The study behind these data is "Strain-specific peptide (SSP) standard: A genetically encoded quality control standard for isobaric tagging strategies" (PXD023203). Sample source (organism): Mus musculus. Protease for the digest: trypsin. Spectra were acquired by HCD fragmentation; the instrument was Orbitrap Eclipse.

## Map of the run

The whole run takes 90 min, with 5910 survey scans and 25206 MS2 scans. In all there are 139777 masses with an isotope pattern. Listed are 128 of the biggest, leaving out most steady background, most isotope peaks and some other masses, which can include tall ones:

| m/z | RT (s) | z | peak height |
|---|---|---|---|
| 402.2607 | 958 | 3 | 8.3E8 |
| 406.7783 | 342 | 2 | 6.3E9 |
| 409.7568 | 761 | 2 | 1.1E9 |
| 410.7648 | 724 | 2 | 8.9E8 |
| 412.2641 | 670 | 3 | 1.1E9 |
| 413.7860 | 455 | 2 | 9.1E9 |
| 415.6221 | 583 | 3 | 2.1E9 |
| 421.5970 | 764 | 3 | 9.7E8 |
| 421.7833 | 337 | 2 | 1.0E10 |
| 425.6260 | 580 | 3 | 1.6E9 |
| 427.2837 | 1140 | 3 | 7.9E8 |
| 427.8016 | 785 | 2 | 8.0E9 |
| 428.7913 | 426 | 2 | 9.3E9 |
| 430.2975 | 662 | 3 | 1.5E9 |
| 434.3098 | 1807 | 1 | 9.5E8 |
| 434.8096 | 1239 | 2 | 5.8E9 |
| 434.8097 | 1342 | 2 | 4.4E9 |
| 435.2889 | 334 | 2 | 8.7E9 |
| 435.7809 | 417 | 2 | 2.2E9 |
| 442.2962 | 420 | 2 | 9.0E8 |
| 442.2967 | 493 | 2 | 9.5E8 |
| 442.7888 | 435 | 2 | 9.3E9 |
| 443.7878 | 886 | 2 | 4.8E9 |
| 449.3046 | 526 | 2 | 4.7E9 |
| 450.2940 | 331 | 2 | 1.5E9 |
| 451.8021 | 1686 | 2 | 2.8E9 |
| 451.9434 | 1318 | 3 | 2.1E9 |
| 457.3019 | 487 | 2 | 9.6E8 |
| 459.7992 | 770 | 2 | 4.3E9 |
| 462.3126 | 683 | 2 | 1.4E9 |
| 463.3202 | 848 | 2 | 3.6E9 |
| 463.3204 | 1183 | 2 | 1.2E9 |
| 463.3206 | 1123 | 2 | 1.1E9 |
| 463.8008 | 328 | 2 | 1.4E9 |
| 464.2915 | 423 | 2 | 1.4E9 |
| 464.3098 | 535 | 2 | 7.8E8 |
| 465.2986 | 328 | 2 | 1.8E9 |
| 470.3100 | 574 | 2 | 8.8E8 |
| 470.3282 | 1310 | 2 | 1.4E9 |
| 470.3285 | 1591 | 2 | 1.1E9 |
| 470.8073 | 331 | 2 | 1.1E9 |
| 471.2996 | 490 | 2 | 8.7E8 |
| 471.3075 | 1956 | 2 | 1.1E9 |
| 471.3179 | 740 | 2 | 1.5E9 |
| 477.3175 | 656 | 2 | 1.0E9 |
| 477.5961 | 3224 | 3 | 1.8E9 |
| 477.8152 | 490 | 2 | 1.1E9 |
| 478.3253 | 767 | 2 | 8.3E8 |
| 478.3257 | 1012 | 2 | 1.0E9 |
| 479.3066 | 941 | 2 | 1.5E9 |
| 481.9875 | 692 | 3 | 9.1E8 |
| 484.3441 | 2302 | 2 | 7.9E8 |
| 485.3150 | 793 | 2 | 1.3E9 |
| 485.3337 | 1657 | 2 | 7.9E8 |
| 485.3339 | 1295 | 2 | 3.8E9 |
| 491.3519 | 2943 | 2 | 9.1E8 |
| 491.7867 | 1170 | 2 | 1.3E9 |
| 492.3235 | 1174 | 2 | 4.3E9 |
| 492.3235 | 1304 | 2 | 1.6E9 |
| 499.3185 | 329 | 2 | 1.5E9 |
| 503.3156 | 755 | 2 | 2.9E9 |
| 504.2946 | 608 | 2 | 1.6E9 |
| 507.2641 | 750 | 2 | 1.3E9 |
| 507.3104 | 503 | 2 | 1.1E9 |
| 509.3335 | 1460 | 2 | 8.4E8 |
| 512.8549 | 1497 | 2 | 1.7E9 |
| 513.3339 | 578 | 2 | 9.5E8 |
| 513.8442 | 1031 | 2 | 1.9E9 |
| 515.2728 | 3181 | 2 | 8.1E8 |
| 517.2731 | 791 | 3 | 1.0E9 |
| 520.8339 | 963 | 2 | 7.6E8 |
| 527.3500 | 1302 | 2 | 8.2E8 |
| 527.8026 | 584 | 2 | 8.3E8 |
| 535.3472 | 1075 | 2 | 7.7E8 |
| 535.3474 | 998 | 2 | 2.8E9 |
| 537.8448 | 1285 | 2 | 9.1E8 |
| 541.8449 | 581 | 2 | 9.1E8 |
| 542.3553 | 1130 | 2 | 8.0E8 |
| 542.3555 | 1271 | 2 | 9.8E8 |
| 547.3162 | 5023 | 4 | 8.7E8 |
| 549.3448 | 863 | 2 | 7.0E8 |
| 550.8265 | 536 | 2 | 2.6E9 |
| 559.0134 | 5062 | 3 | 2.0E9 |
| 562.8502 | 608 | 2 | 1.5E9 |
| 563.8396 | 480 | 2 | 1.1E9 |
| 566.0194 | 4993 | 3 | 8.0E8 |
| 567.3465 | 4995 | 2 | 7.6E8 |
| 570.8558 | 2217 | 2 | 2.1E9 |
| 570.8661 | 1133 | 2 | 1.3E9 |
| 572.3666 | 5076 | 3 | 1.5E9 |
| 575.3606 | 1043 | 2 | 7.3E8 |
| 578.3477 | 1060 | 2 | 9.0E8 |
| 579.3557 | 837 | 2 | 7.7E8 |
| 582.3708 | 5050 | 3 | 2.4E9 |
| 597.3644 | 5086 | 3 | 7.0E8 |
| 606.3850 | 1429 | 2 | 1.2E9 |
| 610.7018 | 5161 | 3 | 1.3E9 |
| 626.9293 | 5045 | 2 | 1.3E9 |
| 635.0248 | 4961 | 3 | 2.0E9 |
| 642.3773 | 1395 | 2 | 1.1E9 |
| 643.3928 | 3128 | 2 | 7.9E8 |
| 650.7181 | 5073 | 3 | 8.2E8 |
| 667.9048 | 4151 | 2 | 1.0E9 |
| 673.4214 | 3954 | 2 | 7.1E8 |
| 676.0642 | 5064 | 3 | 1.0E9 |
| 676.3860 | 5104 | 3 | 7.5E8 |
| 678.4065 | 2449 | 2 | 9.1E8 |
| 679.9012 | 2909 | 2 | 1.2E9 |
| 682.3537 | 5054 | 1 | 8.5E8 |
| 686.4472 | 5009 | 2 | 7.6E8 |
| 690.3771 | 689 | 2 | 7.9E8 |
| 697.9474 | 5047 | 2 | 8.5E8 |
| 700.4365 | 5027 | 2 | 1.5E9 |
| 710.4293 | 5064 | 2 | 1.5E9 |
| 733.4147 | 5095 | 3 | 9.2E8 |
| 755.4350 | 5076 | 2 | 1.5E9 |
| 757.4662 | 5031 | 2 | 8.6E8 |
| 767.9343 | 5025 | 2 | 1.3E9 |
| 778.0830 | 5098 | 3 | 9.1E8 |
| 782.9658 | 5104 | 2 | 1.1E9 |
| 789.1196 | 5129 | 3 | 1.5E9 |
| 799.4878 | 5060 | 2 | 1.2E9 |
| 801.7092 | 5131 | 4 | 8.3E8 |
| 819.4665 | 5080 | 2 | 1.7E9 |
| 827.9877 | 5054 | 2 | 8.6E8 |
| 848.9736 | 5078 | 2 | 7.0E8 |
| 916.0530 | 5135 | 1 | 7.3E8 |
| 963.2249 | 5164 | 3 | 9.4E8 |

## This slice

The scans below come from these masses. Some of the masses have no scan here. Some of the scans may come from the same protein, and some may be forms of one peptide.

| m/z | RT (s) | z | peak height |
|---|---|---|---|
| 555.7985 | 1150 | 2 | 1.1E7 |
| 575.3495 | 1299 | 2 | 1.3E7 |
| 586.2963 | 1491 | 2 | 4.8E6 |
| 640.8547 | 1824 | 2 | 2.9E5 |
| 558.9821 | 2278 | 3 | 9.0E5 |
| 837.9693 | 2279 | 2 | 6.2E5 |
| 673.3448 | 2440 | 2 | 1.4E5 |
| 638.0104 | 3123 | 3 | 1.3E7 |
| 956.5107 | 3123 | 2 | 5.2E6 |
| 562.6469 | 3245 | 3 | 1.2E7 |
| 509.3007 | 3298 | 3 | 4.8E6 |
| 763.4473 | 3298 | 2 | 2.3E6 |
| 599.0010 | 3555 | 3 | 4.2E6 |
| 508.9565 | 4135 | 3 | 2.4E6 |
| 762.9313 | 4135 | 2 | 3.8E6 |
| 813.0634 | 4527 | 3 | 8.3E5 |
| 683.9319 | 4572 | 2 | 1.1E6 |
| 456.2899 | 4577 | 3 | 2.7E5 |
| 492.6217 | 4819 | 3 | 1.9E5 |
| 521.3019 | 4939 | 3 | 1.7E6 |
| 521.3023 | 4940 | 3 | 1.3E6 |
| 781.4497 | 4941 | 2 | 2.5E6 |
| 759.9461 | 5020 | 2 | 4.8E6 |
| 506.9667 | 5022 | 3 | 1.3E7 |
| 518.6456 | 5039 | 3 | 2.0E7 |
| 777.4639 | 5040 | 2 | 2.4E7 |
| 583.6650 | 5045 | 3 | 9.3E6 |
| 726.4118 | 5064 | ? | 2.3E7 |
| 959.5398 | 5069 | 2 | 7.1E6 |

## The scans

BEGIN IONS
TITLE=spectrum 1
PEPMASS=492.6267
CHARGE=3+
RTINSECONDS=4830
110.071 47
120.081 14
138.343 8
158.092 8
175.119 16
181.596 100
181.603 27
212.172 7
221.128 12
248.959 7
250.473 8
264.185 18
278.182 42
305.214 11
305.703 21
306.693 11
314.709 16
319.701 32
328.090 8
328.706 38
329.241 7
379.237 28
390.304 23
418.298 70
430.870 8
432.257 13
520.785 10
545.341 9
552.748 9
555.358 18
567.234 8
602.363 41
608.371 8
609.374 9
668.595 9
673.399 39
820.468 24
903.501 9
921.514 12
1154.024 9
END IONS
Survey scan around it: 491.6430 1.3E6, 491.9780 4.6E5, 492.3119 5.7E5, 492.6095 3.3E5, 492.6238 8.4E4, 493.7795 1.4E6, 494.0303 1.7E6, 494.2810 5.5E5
ID: [TMTpro]-LHTFAGLSGLR
Confidence: very strong
From: Insulin-like growth factor-binding protein complex acid labile subunit (Igfals, P70389)
Assigned peaks: H immonium = 110.071, F immonium = 120.081, y1-NH3+ = 158.092, y1+ = 175.119, b2++ = 278.182, intact tag = 305.214, b3-H2O++ = 319.701, b3++ = 328.706, a1+ = 390.304, b1+ = 418.298, y4+ = 432.257, y10-H2O++ = 520.785, y5+ = 545.341, b2+ = 555.358, y6+ = 602.363, y7+ = 673.399, y8+ = 820.468, y9-H2O+ = 903.501, y9+ = 921.514

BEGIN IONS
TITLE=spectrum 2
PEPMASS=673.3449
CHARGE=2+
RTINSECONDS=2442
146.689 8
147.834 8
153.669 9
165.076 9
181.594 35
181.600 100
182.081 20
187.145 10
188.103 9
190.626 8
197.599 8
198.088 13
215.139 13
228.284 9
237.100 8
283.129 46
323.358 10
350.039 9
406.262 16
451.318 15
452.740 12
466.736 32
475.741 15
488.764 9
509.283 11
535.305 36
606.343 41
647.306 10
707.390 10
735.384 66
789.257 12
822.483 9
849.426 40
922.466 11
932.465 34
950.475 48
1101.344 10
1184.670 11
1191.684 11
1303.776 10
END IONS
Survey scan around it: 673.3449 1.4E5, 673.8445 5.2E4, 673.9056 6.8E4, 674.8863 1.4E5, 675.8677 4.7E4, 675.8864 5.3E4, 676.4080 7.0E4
ID: [TMTpro]-TEAENTITY
Confidence: very strong
From: Low affinity immunoglobulin gamma Fc region receptor II (Fcgr2, P08101)
Assigned peaks: y1+ = 182.081, int(TI-CO) = 187.145, int(TI) = 215.139, y2+ = 283.129, b1+ = 406.262, b2+ = 535.305, b3+ = 606.343, a4+ = 707.390, b4+ = 735.384, b5+ = 849.426, b6-H2O+ = 932.465, b6+ = 950.475

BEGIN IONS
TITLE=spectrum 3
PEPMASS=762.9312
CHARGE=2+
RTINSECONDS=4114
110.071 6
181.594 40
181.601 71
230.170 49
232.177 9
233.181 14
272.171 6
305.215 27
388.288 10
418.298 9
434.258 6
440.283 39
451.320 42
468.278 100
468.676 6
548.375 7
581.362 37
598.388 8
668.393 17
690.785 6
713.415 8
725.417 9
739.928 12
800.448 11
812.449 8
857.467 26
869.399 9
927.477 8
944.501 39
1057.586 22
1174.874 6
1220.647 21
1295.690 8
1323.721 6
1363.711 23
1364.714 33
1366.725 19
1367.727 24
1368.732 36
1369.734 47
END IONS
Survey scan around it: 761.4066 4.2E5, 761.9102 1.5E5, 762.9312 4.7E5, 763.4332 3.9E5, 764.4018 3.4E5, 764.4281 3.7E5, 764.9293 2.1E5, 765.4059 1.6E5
ID: [TMTpro]-YISGSS[Formyl]FK[TMTpro]
Confidence: strong
From: Estradiol 17 beta-dehydrogenase 5 (Akr1c6, P70694)
Assigned peaks: intact tag = 305.215, a1+ = 440.283, y1+ = 451.320, b1+ = 468.278, b2+ = 581.362, y2+ = 598.388, b3+ = 668.393, y3+ = 713.415, b4+ = 725.417, y4+ = 800.448, b5+ = 812.449, y5+ = 857.467, b6+ = 927.477, y6+ = 944.501, y7+ = 1057.586

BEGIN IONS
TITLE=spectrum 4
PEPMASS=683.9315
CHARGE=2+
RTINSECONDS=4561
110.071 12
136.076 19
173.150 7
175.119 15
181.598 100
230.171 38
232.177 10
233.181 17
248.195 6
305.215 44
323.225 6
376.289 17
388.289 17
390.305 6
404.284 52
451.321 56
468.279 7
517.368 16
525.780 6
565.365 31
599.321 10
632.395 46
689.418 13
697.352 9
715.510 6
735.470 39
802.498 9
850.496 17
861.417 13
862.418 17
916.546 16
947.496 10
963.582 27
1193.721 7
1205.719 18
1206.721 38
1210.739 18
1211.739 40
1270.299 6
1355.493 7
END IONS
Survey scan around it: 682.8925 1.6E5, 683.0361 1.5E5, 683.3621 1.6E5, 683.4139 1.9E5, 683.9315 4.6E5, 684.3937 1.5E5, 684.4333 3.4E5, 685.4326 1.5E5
ID: [TMTpro]-VLDGLNK[TMTpro]
Confidence: very strong
From: a variant or close relative of Estradiol 17 beta-dehydrogenase 5 (Akr1c6, P70694)
Assigned peaks: intact tag = 305.215, a1+ = 376.289, b1+ = 404.284, y1+ = 451.321, b2+ = 517.368, y2+ = 565.365, b3+ = 632.395, b4+ = 689.418, y4+ = 735.470, b5+ = 802.498, y5+ = 850.496, b6+ = 916.546, y6+ = 963.582

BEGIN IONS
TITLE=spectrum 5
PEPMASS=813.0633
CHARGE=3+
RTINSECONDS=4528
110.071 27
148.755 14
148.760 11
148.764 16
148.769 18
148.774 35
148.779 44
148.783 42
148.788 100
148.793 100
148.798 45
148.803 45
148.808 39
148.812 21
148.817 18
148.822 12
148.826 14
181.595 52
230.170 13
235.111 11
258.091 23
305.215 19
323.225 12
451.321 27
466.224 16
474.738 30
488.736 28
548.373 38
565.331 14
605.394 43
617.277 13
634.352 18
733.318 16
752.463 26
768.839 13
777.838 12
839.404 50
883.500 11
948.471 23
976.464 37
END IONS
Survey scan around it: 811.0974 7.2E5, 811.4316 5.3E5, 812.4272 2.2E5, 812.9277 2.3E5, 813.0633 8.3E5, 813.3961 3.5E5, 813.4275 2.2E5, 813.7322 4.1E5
ID: [TMTpro]-PYC[Carbamidomethyl]NHPC[Carbamidomethyl]YSAMFGPK[TMTpro]
Confidence: very strong
From: Cysteine-rich protein 1 (Crip1, P63254)
Assigned peaks: H immonium = 110.071, intact tag = 305.215, y1+ = 451.321, b5++ = 488.736, y2+ = 548.373, b2+ = 565.331, y3+ = 605.394, b7++ = 617.277, b9-H2O++ = 733.318, y4+ = 752.463, b10-H2O++ = 768.839, b10++ = 777.838, b4+ = 839.404, y5+ = 883.500, a5+ = 948.471, b5+ = 976.464

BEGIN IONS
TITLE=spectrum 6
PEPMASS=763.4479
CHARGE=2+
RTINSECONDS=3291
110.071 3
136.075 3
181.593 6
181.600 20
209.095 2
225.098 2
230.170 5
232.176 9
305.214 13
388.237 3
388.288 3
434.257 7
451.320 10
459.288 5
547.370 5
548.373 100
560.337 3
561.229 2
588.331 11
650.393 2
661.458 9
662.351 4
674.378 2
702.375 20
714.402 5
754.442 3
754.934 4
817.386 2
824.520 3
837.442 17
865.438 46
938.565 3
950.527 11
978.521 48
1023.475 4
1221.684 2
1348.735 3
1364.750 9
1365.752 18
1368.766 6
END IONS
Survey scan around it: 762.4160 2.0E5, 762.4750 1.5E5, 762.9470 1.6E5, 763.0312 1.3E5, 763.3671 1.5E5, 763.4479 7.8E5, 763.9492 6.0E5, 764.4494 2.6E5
ID: [TMTpro]-PGENYLPK[TMTpro]
Confidence: very strong
From: Estradiol 17 beta-dehydrogenase 5 (Akr1c6, P70694)
Assigned peaks: Y immonium = 136.075, intact tag = 305.214, y1+ = 451.320, b2+ = 459.288, y2+ = 548.373, a3+ = 560.337, b3+ = 588.331, y3+ = 661.458, a4+ = 674.378, b4+ = 702.375, parent-H2O++ = 754.442, parent-NH3++ = 754.934, y4+ = 824.520, a5+ = 837.442, b5+ = 865.438, y5+ = 938.565, a6+ = 950.527, b6+ = 978.521

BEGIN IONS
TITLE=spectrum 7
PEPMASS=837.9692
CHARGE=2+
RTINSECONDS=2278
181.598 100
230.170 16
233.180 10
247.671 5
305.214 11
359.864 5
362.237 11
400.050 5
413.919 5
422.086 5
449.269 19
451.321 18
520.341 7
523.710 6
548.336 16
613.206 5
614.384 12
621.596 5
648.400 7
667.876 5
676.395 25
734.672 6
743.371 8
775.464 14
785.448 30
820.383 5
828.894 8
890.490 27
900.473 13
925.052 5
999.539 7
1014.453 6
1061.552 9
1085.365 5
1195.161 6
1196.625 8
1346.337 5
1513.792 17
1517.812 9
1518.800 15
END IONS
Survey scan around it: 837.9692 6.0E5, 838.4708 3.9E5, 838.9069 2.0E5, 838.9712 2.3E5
ID: [TMTpro]-GSVQVDGNYK[TMTpro]
Confidence: very strong
From: a variant or close relative of Cytochrome P450 4A10 (Cyp4a10, O88833)
Assigned peaks: intact tag = 305.214, b1+ = 362.237, b2+ = 449.269, y1+ = 451.321, a3+ = 520.341, b3+ = 548.336, y2+ = 614.384, a4+ = 648.400, b4+ = 676.395, b5+ = 775.464, y4+ = 785.448, b6+ = 890.490, y5+ = 900.473, y6+ = 999.539, b8+ = 1061.552

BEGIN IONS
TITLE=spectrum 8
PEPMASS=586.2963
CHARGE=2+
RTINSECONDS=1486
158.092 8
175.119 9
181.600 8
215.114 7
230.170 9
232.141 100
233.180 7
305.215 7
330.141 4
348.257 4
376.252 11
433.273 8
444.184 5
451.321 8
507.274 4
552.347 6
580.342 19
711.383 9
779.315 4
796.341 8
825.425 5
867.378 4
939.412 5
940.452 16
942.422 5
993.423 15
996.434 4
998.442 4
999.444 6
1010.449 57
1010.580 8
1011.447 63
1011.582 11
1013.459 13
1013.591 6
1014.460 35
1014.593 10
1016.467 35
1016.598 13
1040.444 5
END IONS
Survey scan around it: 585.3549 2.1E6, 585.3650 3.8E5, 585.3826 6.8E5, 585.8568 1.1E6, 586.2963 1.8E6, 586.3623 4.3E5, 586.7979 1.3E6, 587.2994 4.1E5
ID: [TMTpro]-AGFMNDGR
Confidence: very strong
From: a variant or close relative of Aldehyde oxidase 1 (Aox1, O54754)
Assigned peaks: y1-NH3+ = 158.092, y1+ = 175.119, y2-NH3+ = 215.114, y2+ = 232.141, intact tag = 305.215, y3-NH3+ = 330.141, a1+ = 348.257, b1+ = 376.252, b2+ = 433.273, y4-NH3+ = 444.184, a3+ = 552.347, b3+ = 580.342, b4+ = 711.383, y7-NH3+ = 779.315, y7+ = 796.341, b5+ = 825.425, b6+ = 940.452

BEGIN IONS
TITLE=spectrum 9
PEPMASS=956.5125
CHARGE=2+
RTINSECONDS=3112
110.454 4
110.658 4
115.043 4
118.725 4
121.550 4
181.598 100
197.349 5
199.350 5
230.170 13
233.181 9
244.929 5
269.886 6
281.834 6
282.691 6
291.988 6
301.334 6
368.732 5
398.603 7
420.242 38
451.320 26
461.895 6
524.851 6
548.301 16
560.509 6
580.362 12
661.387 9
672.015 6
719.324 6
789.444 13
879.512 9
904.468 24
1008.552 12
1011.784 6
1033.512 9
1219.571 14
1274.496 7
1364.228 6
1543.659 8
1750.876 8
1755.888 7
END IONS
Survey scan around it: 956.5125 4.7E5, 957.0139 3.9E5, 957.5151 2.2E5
ID: [TMTpro]-DQLQDEGELEK[TMTpro]
Confidence: very strong
From: Cytochrome P450 4A10 (Cyp4a10, O88833)
Assigned peaks: b1+ = 420.242, y1+ = 451.320, b2+ = 548.301, y2+ = 580.362, b3+ = 661.387, b4+ = 789.444, y5+ = 879.512, b5+ = 904.468, y6+ = 1008.552, b6+ = 1033.512, b8+ = 1219.571

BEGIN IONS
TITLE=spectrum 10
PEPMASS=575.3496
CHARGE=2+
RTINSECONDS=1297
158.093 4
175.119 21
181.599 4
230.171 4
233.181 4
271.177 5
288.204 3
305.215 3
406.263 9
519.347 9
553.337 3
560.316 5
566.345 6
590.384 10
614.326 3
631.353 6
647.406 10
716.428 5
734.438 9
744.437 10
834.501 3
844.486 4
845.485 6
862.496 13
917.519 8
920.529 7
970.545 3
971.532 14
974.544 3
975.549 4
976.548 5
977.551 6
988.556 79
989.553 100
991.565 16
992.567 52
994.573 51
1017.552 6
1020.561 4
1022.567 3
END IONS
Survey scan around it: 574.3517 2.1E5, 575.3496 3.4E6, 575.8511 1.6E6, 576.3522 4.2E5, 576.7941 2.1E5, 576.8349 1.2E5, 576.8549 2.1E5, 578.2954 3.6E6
ID: [TMTpro]-TLAGSQIR
Confidence: very strong
From: Aldehyde oxidase 1 (Aox1, O54754)
Assigned peaks: y1-NH3+ = 158.093, y1+ = 175.119, y2-NH3+ = 271.177, y2+ = 288.204, intact tag = 305.215, b1+ = 406.263, b2+ = 519.347, y5+ = 560.316, parent-H2O++ = 566.345, b3+ = 590.384, y6-NH3+ = 614.326, y6+ = 631.353, b4+ = 647.406, b5-H2O+ = 716.428, b5+ = 734.438, y7+ = 744.437, a6+ = 834.501, b6-H2O+ = 844.486, b6+ = 862.496

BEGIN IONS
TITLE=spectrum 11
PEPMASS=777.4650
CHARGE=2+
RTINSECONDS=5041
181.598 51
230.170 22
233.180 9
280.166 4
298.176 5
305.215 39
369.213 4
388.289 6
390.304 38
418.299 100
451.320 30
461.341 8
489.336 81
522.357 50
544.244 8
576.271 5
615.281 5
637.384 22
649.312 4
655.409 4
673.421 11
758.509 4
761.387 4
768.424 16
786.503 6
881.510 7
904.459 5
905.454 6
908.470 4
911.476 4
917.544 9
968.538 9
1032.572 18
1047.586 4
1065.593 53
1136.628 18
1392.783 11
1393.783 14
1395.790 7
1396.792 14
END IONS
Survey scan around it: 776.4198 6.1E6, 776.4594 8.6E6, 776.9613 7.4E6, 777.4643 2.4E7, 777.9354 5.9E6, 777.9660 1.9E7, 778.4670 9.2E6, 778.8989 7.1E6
ID: [TMTpro]-LAPSLMDAK[TMTpro]
Confidence: very strong
From: Glycine N-acyltransferase-like protein Keg1 (Keg1, Q9DCY0)
Assigned peaks: int(PSL-H2O) = 280.166, int(PSL) = 298.176, intact tag = 305.215, int(APSL) = 369.213, a1+ = 390.304, b1+ = 418.299, y1+ = 451.320, a2+ = 461.341, b2+ = 489.336, y2+ = 522.357, int(PSLMD) = 544.244, int(PSLMDA) = 615.281, y3+ = 637.384, b4-H2O+ = 655.409, b4+ = 673.421, a5+ = 758.509, y4+ = 768.424, b5+ = 786.503, y5+ = 881.510, b6+ = 917.544, y6+ = 968.538, b7+ = 1032.572, y7-H2O+ = 1047.586, y7+ = 1065.593, y8+ = 1136.628

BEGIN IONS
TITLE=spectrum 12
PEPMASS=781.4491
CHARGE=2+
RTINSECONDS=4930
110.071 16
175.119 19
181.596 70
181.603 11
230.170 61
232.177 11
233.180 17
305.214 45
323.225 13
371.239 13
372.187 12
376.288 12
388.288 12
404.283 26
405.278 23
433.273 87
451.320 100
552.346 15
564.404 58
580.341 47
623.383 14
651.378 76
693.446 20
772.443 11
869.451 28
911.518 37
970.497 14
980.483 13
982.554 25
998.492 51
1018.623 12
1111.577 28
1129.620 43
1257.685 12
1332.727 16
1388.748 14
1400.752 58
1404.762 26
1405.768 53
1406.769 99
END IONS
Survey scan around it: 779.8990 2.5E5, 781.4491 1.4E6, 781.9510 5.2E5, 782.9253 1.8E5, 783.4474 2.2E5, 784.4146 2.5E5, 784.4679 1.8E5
ID: [TMTpro]-QFAMSELK[TMTpro]
Confidence: very strong
From: Cytochrome P450 4A10 (Cyp4a10, O88833)
Assigned peaks: intact tag = 305.214, a1+ = 405.278, b1+ = 433.273, y1+ = 451.320, a2+ = 552.346, y2+ = 564.404, b2+ = 580.341, a3+ = 623.383, b3+ = 651.378, y3+ = 693.446, parent-H2O++ = 772.443, b5+ = 869.451, y5+ = 911.518, a6+ = 970.497, b6-H2O+ = 980.483, y6+ = 982.554, b6+ = 998.492, b7+ = 1111.577, y7+ = 1129.620

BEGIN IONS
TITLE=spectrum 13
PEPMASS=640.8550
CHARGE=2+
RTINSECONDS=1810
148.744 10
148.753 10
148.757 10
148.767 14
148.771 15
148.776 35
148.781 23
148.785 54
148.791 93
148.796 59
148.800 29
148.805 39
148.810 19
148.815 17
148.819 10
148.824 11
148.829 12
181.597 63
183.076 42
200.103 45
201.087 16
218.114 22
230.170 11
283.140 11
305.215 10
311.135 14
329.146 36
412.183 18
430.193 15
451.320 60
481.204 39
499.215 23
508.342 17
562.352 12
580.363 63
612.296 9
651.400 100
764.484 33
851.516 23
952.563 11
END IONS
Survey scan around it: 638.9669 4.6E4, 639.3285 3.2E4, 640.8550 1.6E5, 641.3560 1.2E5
ID: [Acetyl]-SAQTSLAEK[TMTpro]
Confidence: very strong
From: Zinc finger FYVE domain-containing protein 1 (Zfyve1, Q810J8)
Assigned peaks: b2-H2O+ = 183.076, int(AQ) = 200.103, b2+ = 201.087, intact tag = 305.215, b3-H2O+ = 311.135, b3+ = 329.146, b4-H2O+ = 412.183, b4+ = 430.193, y1+ = 451.320, b5-H2O+ = 499.215, y2-H2O+ = 562.352, y2+ = 580.363, b6-H2O+ = 612.296, y3+ = 651.400, y4+ = 764.484, y5+ = 851.516, y6+ = 952.563

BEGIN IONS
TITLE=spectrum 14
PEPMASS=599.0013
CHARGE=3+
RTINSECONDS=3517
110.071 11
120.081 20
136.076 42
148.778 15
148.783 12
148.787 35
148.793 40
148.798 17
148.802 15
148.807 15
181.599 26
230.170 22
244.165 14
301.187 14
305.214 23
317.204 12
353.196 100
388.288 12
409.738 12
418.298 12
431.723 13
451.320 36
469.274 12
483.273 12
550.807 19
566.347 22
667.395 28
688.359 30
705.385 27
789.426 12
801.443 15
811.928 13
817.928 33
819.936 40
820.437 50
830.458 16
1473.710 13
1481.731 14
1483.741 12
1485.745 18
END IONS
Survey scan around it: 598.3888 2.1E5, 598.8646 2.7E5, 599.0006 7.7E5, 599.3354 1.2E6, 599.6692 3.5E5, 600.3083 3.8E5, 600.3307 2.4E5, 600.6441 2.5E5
ID: [TMTpro]-REDIFYTS[Formyl]K[TMTpro]
Confidence: strong
From: Estradiol 17 beta-dehydrogenase 5 (Akr1c6, P70694) (or a close relative)
Assigned peaks: F immonium = 120.081, Y immonium = 136.076, intact tag = 305.214, b3++ = 353.196, b4++ = 409.738, y1+ = 451.320, b5++ = 483.273, y2+ = 566.347, y3+ = 667.395, b3-NH3+ = 688.359, b3+ = 705.385, b4-NH3+ = 801.443, y4+ = 830.458

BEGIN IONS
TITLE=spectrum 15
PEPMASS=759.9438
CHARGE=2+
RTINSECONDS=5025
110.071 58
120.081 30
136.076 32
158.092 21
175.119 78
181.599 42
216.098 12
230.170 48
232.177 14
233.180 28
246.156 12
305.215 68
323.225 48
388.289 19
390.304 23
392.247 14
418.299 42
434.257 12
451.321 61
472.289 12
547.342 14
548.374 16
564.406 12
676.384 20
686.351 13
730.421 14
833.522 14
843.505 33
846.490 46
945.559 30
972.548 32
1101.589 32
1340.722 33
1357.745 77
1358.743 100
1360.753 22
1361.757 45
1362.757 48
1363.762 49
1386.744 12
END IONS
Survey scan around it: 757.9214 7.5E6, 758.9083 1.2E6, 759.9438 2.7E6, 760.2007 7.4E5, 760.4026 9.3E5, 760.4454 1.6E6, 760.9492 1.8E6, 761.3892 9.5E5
ID: [TMTpro]-IEELGVISQAR
Confidence: very strong
From: Aldehyde oxidase 1 (Aox1, O54754)
Assigned peaks: y1-NH3+ = 158.092, y1+ = 175.119, y2+ = 246.156, intact tag = 305.215, a1+ = 390.304, b1+ = 418.299, b2+ = 547.342, b3+ = 676.384, y7+ = 730.421, y8+ = 843.505, b5+ = 846.490, b6+ = 945.559, y9+ = 972.548, y10+ = 1101.589

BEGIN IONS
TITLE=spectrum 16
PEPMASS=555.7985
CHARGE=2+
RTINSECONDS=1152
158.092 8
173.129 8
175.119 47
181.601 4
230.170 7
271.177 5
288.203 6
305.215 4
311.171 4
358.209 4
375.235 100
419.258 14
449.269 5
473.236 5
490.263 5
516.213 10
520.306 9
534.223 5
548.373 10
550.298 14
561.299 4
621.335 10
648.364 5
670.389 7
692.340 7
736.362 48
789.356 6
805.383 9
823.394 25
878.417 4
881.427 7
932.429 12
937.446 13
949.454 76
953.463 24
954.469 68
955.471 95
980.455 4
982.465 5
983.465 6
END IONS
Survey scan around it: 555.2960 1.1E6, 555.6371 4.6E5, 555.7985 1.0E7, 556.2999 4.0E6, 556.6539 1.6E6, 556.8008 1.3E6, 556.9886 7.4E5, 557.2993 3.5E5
ID: [TMTpro]-NMADSIR
Confidence: very strong
From: Cytochrome P450 4A10 (Cyp4a10, O88833)
Assigned peaks: y1-NH3+ = 158.092, y1+ = 175.119, y2-NH3+ = 271.177, y2+ = 288.203, intact tag = 305.215, y3-NH3+ = 358.209, y3+ = 375.235, b1+ = 419.258, y4-NH3+ = 473.236, y4+ = 490.263, b2+ = 550.298, y5+ = 561.299, b3+ = 621.335, y6+ = 692.340, b4+ = 736.362, b5-H2O+ = 805.383, b5+ = 823.394

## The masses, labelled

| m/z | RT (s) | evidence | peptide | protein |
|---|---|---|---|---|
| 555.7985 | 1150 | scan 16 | [TMTpro]-NMADSIR | Cyp4a10 |
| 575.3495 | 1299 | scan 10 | [TMTpro]-TLAGSQIR | Aox1 |
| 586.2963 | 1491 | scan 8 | [TMTpro]-AGFMNDGR | a variant or close relative of Aox1 |
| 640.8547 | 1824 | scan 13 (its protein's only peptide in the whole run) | [Acetyl]-SAQTSLAEK[TMTpro] | Zfyve1 (rests on one peptide) |
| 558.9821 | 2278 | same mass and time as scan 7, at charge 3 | [TMTpro]-GSVQVDGNYK[TMTpro] | a variant or close relative of Cyp4a10 |
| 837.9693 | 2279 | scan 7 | [TMTpro]-GSVQVDGNYK[TMTpro] | a variant or close relative of Cyp4a10 |
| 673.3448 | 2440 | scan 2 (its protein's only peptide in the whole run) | [TMTpro]-TEAENTITY | Fcgr2 (rests on one peptide) |
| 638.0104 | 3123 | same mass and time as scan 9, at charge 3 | [TMTpro]-DQLQDEGELEK[TMTpro] | Cyp4a10 |
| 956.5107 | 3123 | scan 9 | [TMTpro]-DQLQDEGELEK[TMTpro] | Cyp4a10 |
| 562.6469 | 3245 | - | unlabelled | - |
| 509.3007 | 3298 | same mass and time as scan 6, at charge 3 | [TMTpro]-PGENYLPK[TMTpro] | Akr1c6 |
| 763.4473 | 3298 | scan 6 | [TMTpro]-PGENYLPK[TMTpro] | Akr1c6 |
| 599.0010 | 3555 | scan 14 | [TMTpro]-REDIFYTS[Formyl]K[TMTpro] | Akr1c6 (or a close relative) |
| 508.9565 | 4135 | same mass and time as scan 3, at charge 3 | [TMTpro]-YISGSS[Formyl]FK[TMTpro] | Akr1c6 |
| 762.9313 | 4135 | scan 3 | [TMTpro]-YISGSS[Formyl]FK[TMTpro] | Akr1c6 |
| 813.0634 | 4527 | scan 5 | [TMTpro]-PYC[Carbamidomethyl]NHPC[Carbamidomethyl]YSAMFGPK[TMTpro] | Crip1 |
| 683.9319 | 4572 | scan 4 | [TMTpro]-VLDGLNK[TMTpro] | a variant or close relative of Akr1c6 |
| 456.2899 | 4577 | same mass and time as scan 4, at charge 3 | [TMTpro]-VLDGLNK[TMTpro] | a variant or close relative of Akr1c6 |
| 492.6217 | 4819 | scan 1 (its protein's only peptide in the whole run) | [TMTpro]-LHTFAGLSGLR | Igfals (rests on one peptide) |
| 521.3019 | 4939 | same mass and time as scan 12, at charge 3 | [TMTpro]-QFAMSELK[TMTpro] | Cyp4a10 |
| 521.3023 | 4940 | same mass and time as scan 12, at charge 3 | [TMTpro]-QFAMSELK[TMTpro] | Cyp4a10 |
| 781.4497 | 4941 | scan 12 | [TMTpro]-QFAMSELK[TMTpro] | Cyp4a10 |
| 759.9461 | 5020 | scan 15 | [TMTpro]-IEELGVISQAR | Aox1 |
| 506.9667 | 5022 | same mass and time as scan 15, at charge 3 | [TMTpro]-IEELGVISQAR | Aox1 |
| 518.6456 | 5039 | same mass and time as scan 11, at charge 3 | [TMTpro]-LAPSLMDAK[TMTpro] | Keg1 |
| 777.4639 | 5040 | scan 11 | [TMTpro]-LAPSLMDAK[TMTpro] | Keg1 |
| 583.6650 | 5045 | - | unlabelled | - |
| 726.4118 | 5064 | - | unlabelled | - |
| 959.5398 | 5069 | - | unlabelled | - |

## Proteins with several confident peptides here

- Scans 3, 4, 6 and 14: 4 peptides of Estradiol 17 beta-dehydrogenase 5 (Akr1c6, P70694) or of its close relatives.
- Scans 7, 9, 12 and 16: 4 peptides of Cytochrome P450 4A10 (Cyp4a10, O88833) or of its close relatives.
- Scans 8, 10 and 15: 3 peptides of Aldehyde oxidase 1 (Aox1, O54754) or of its close relatives.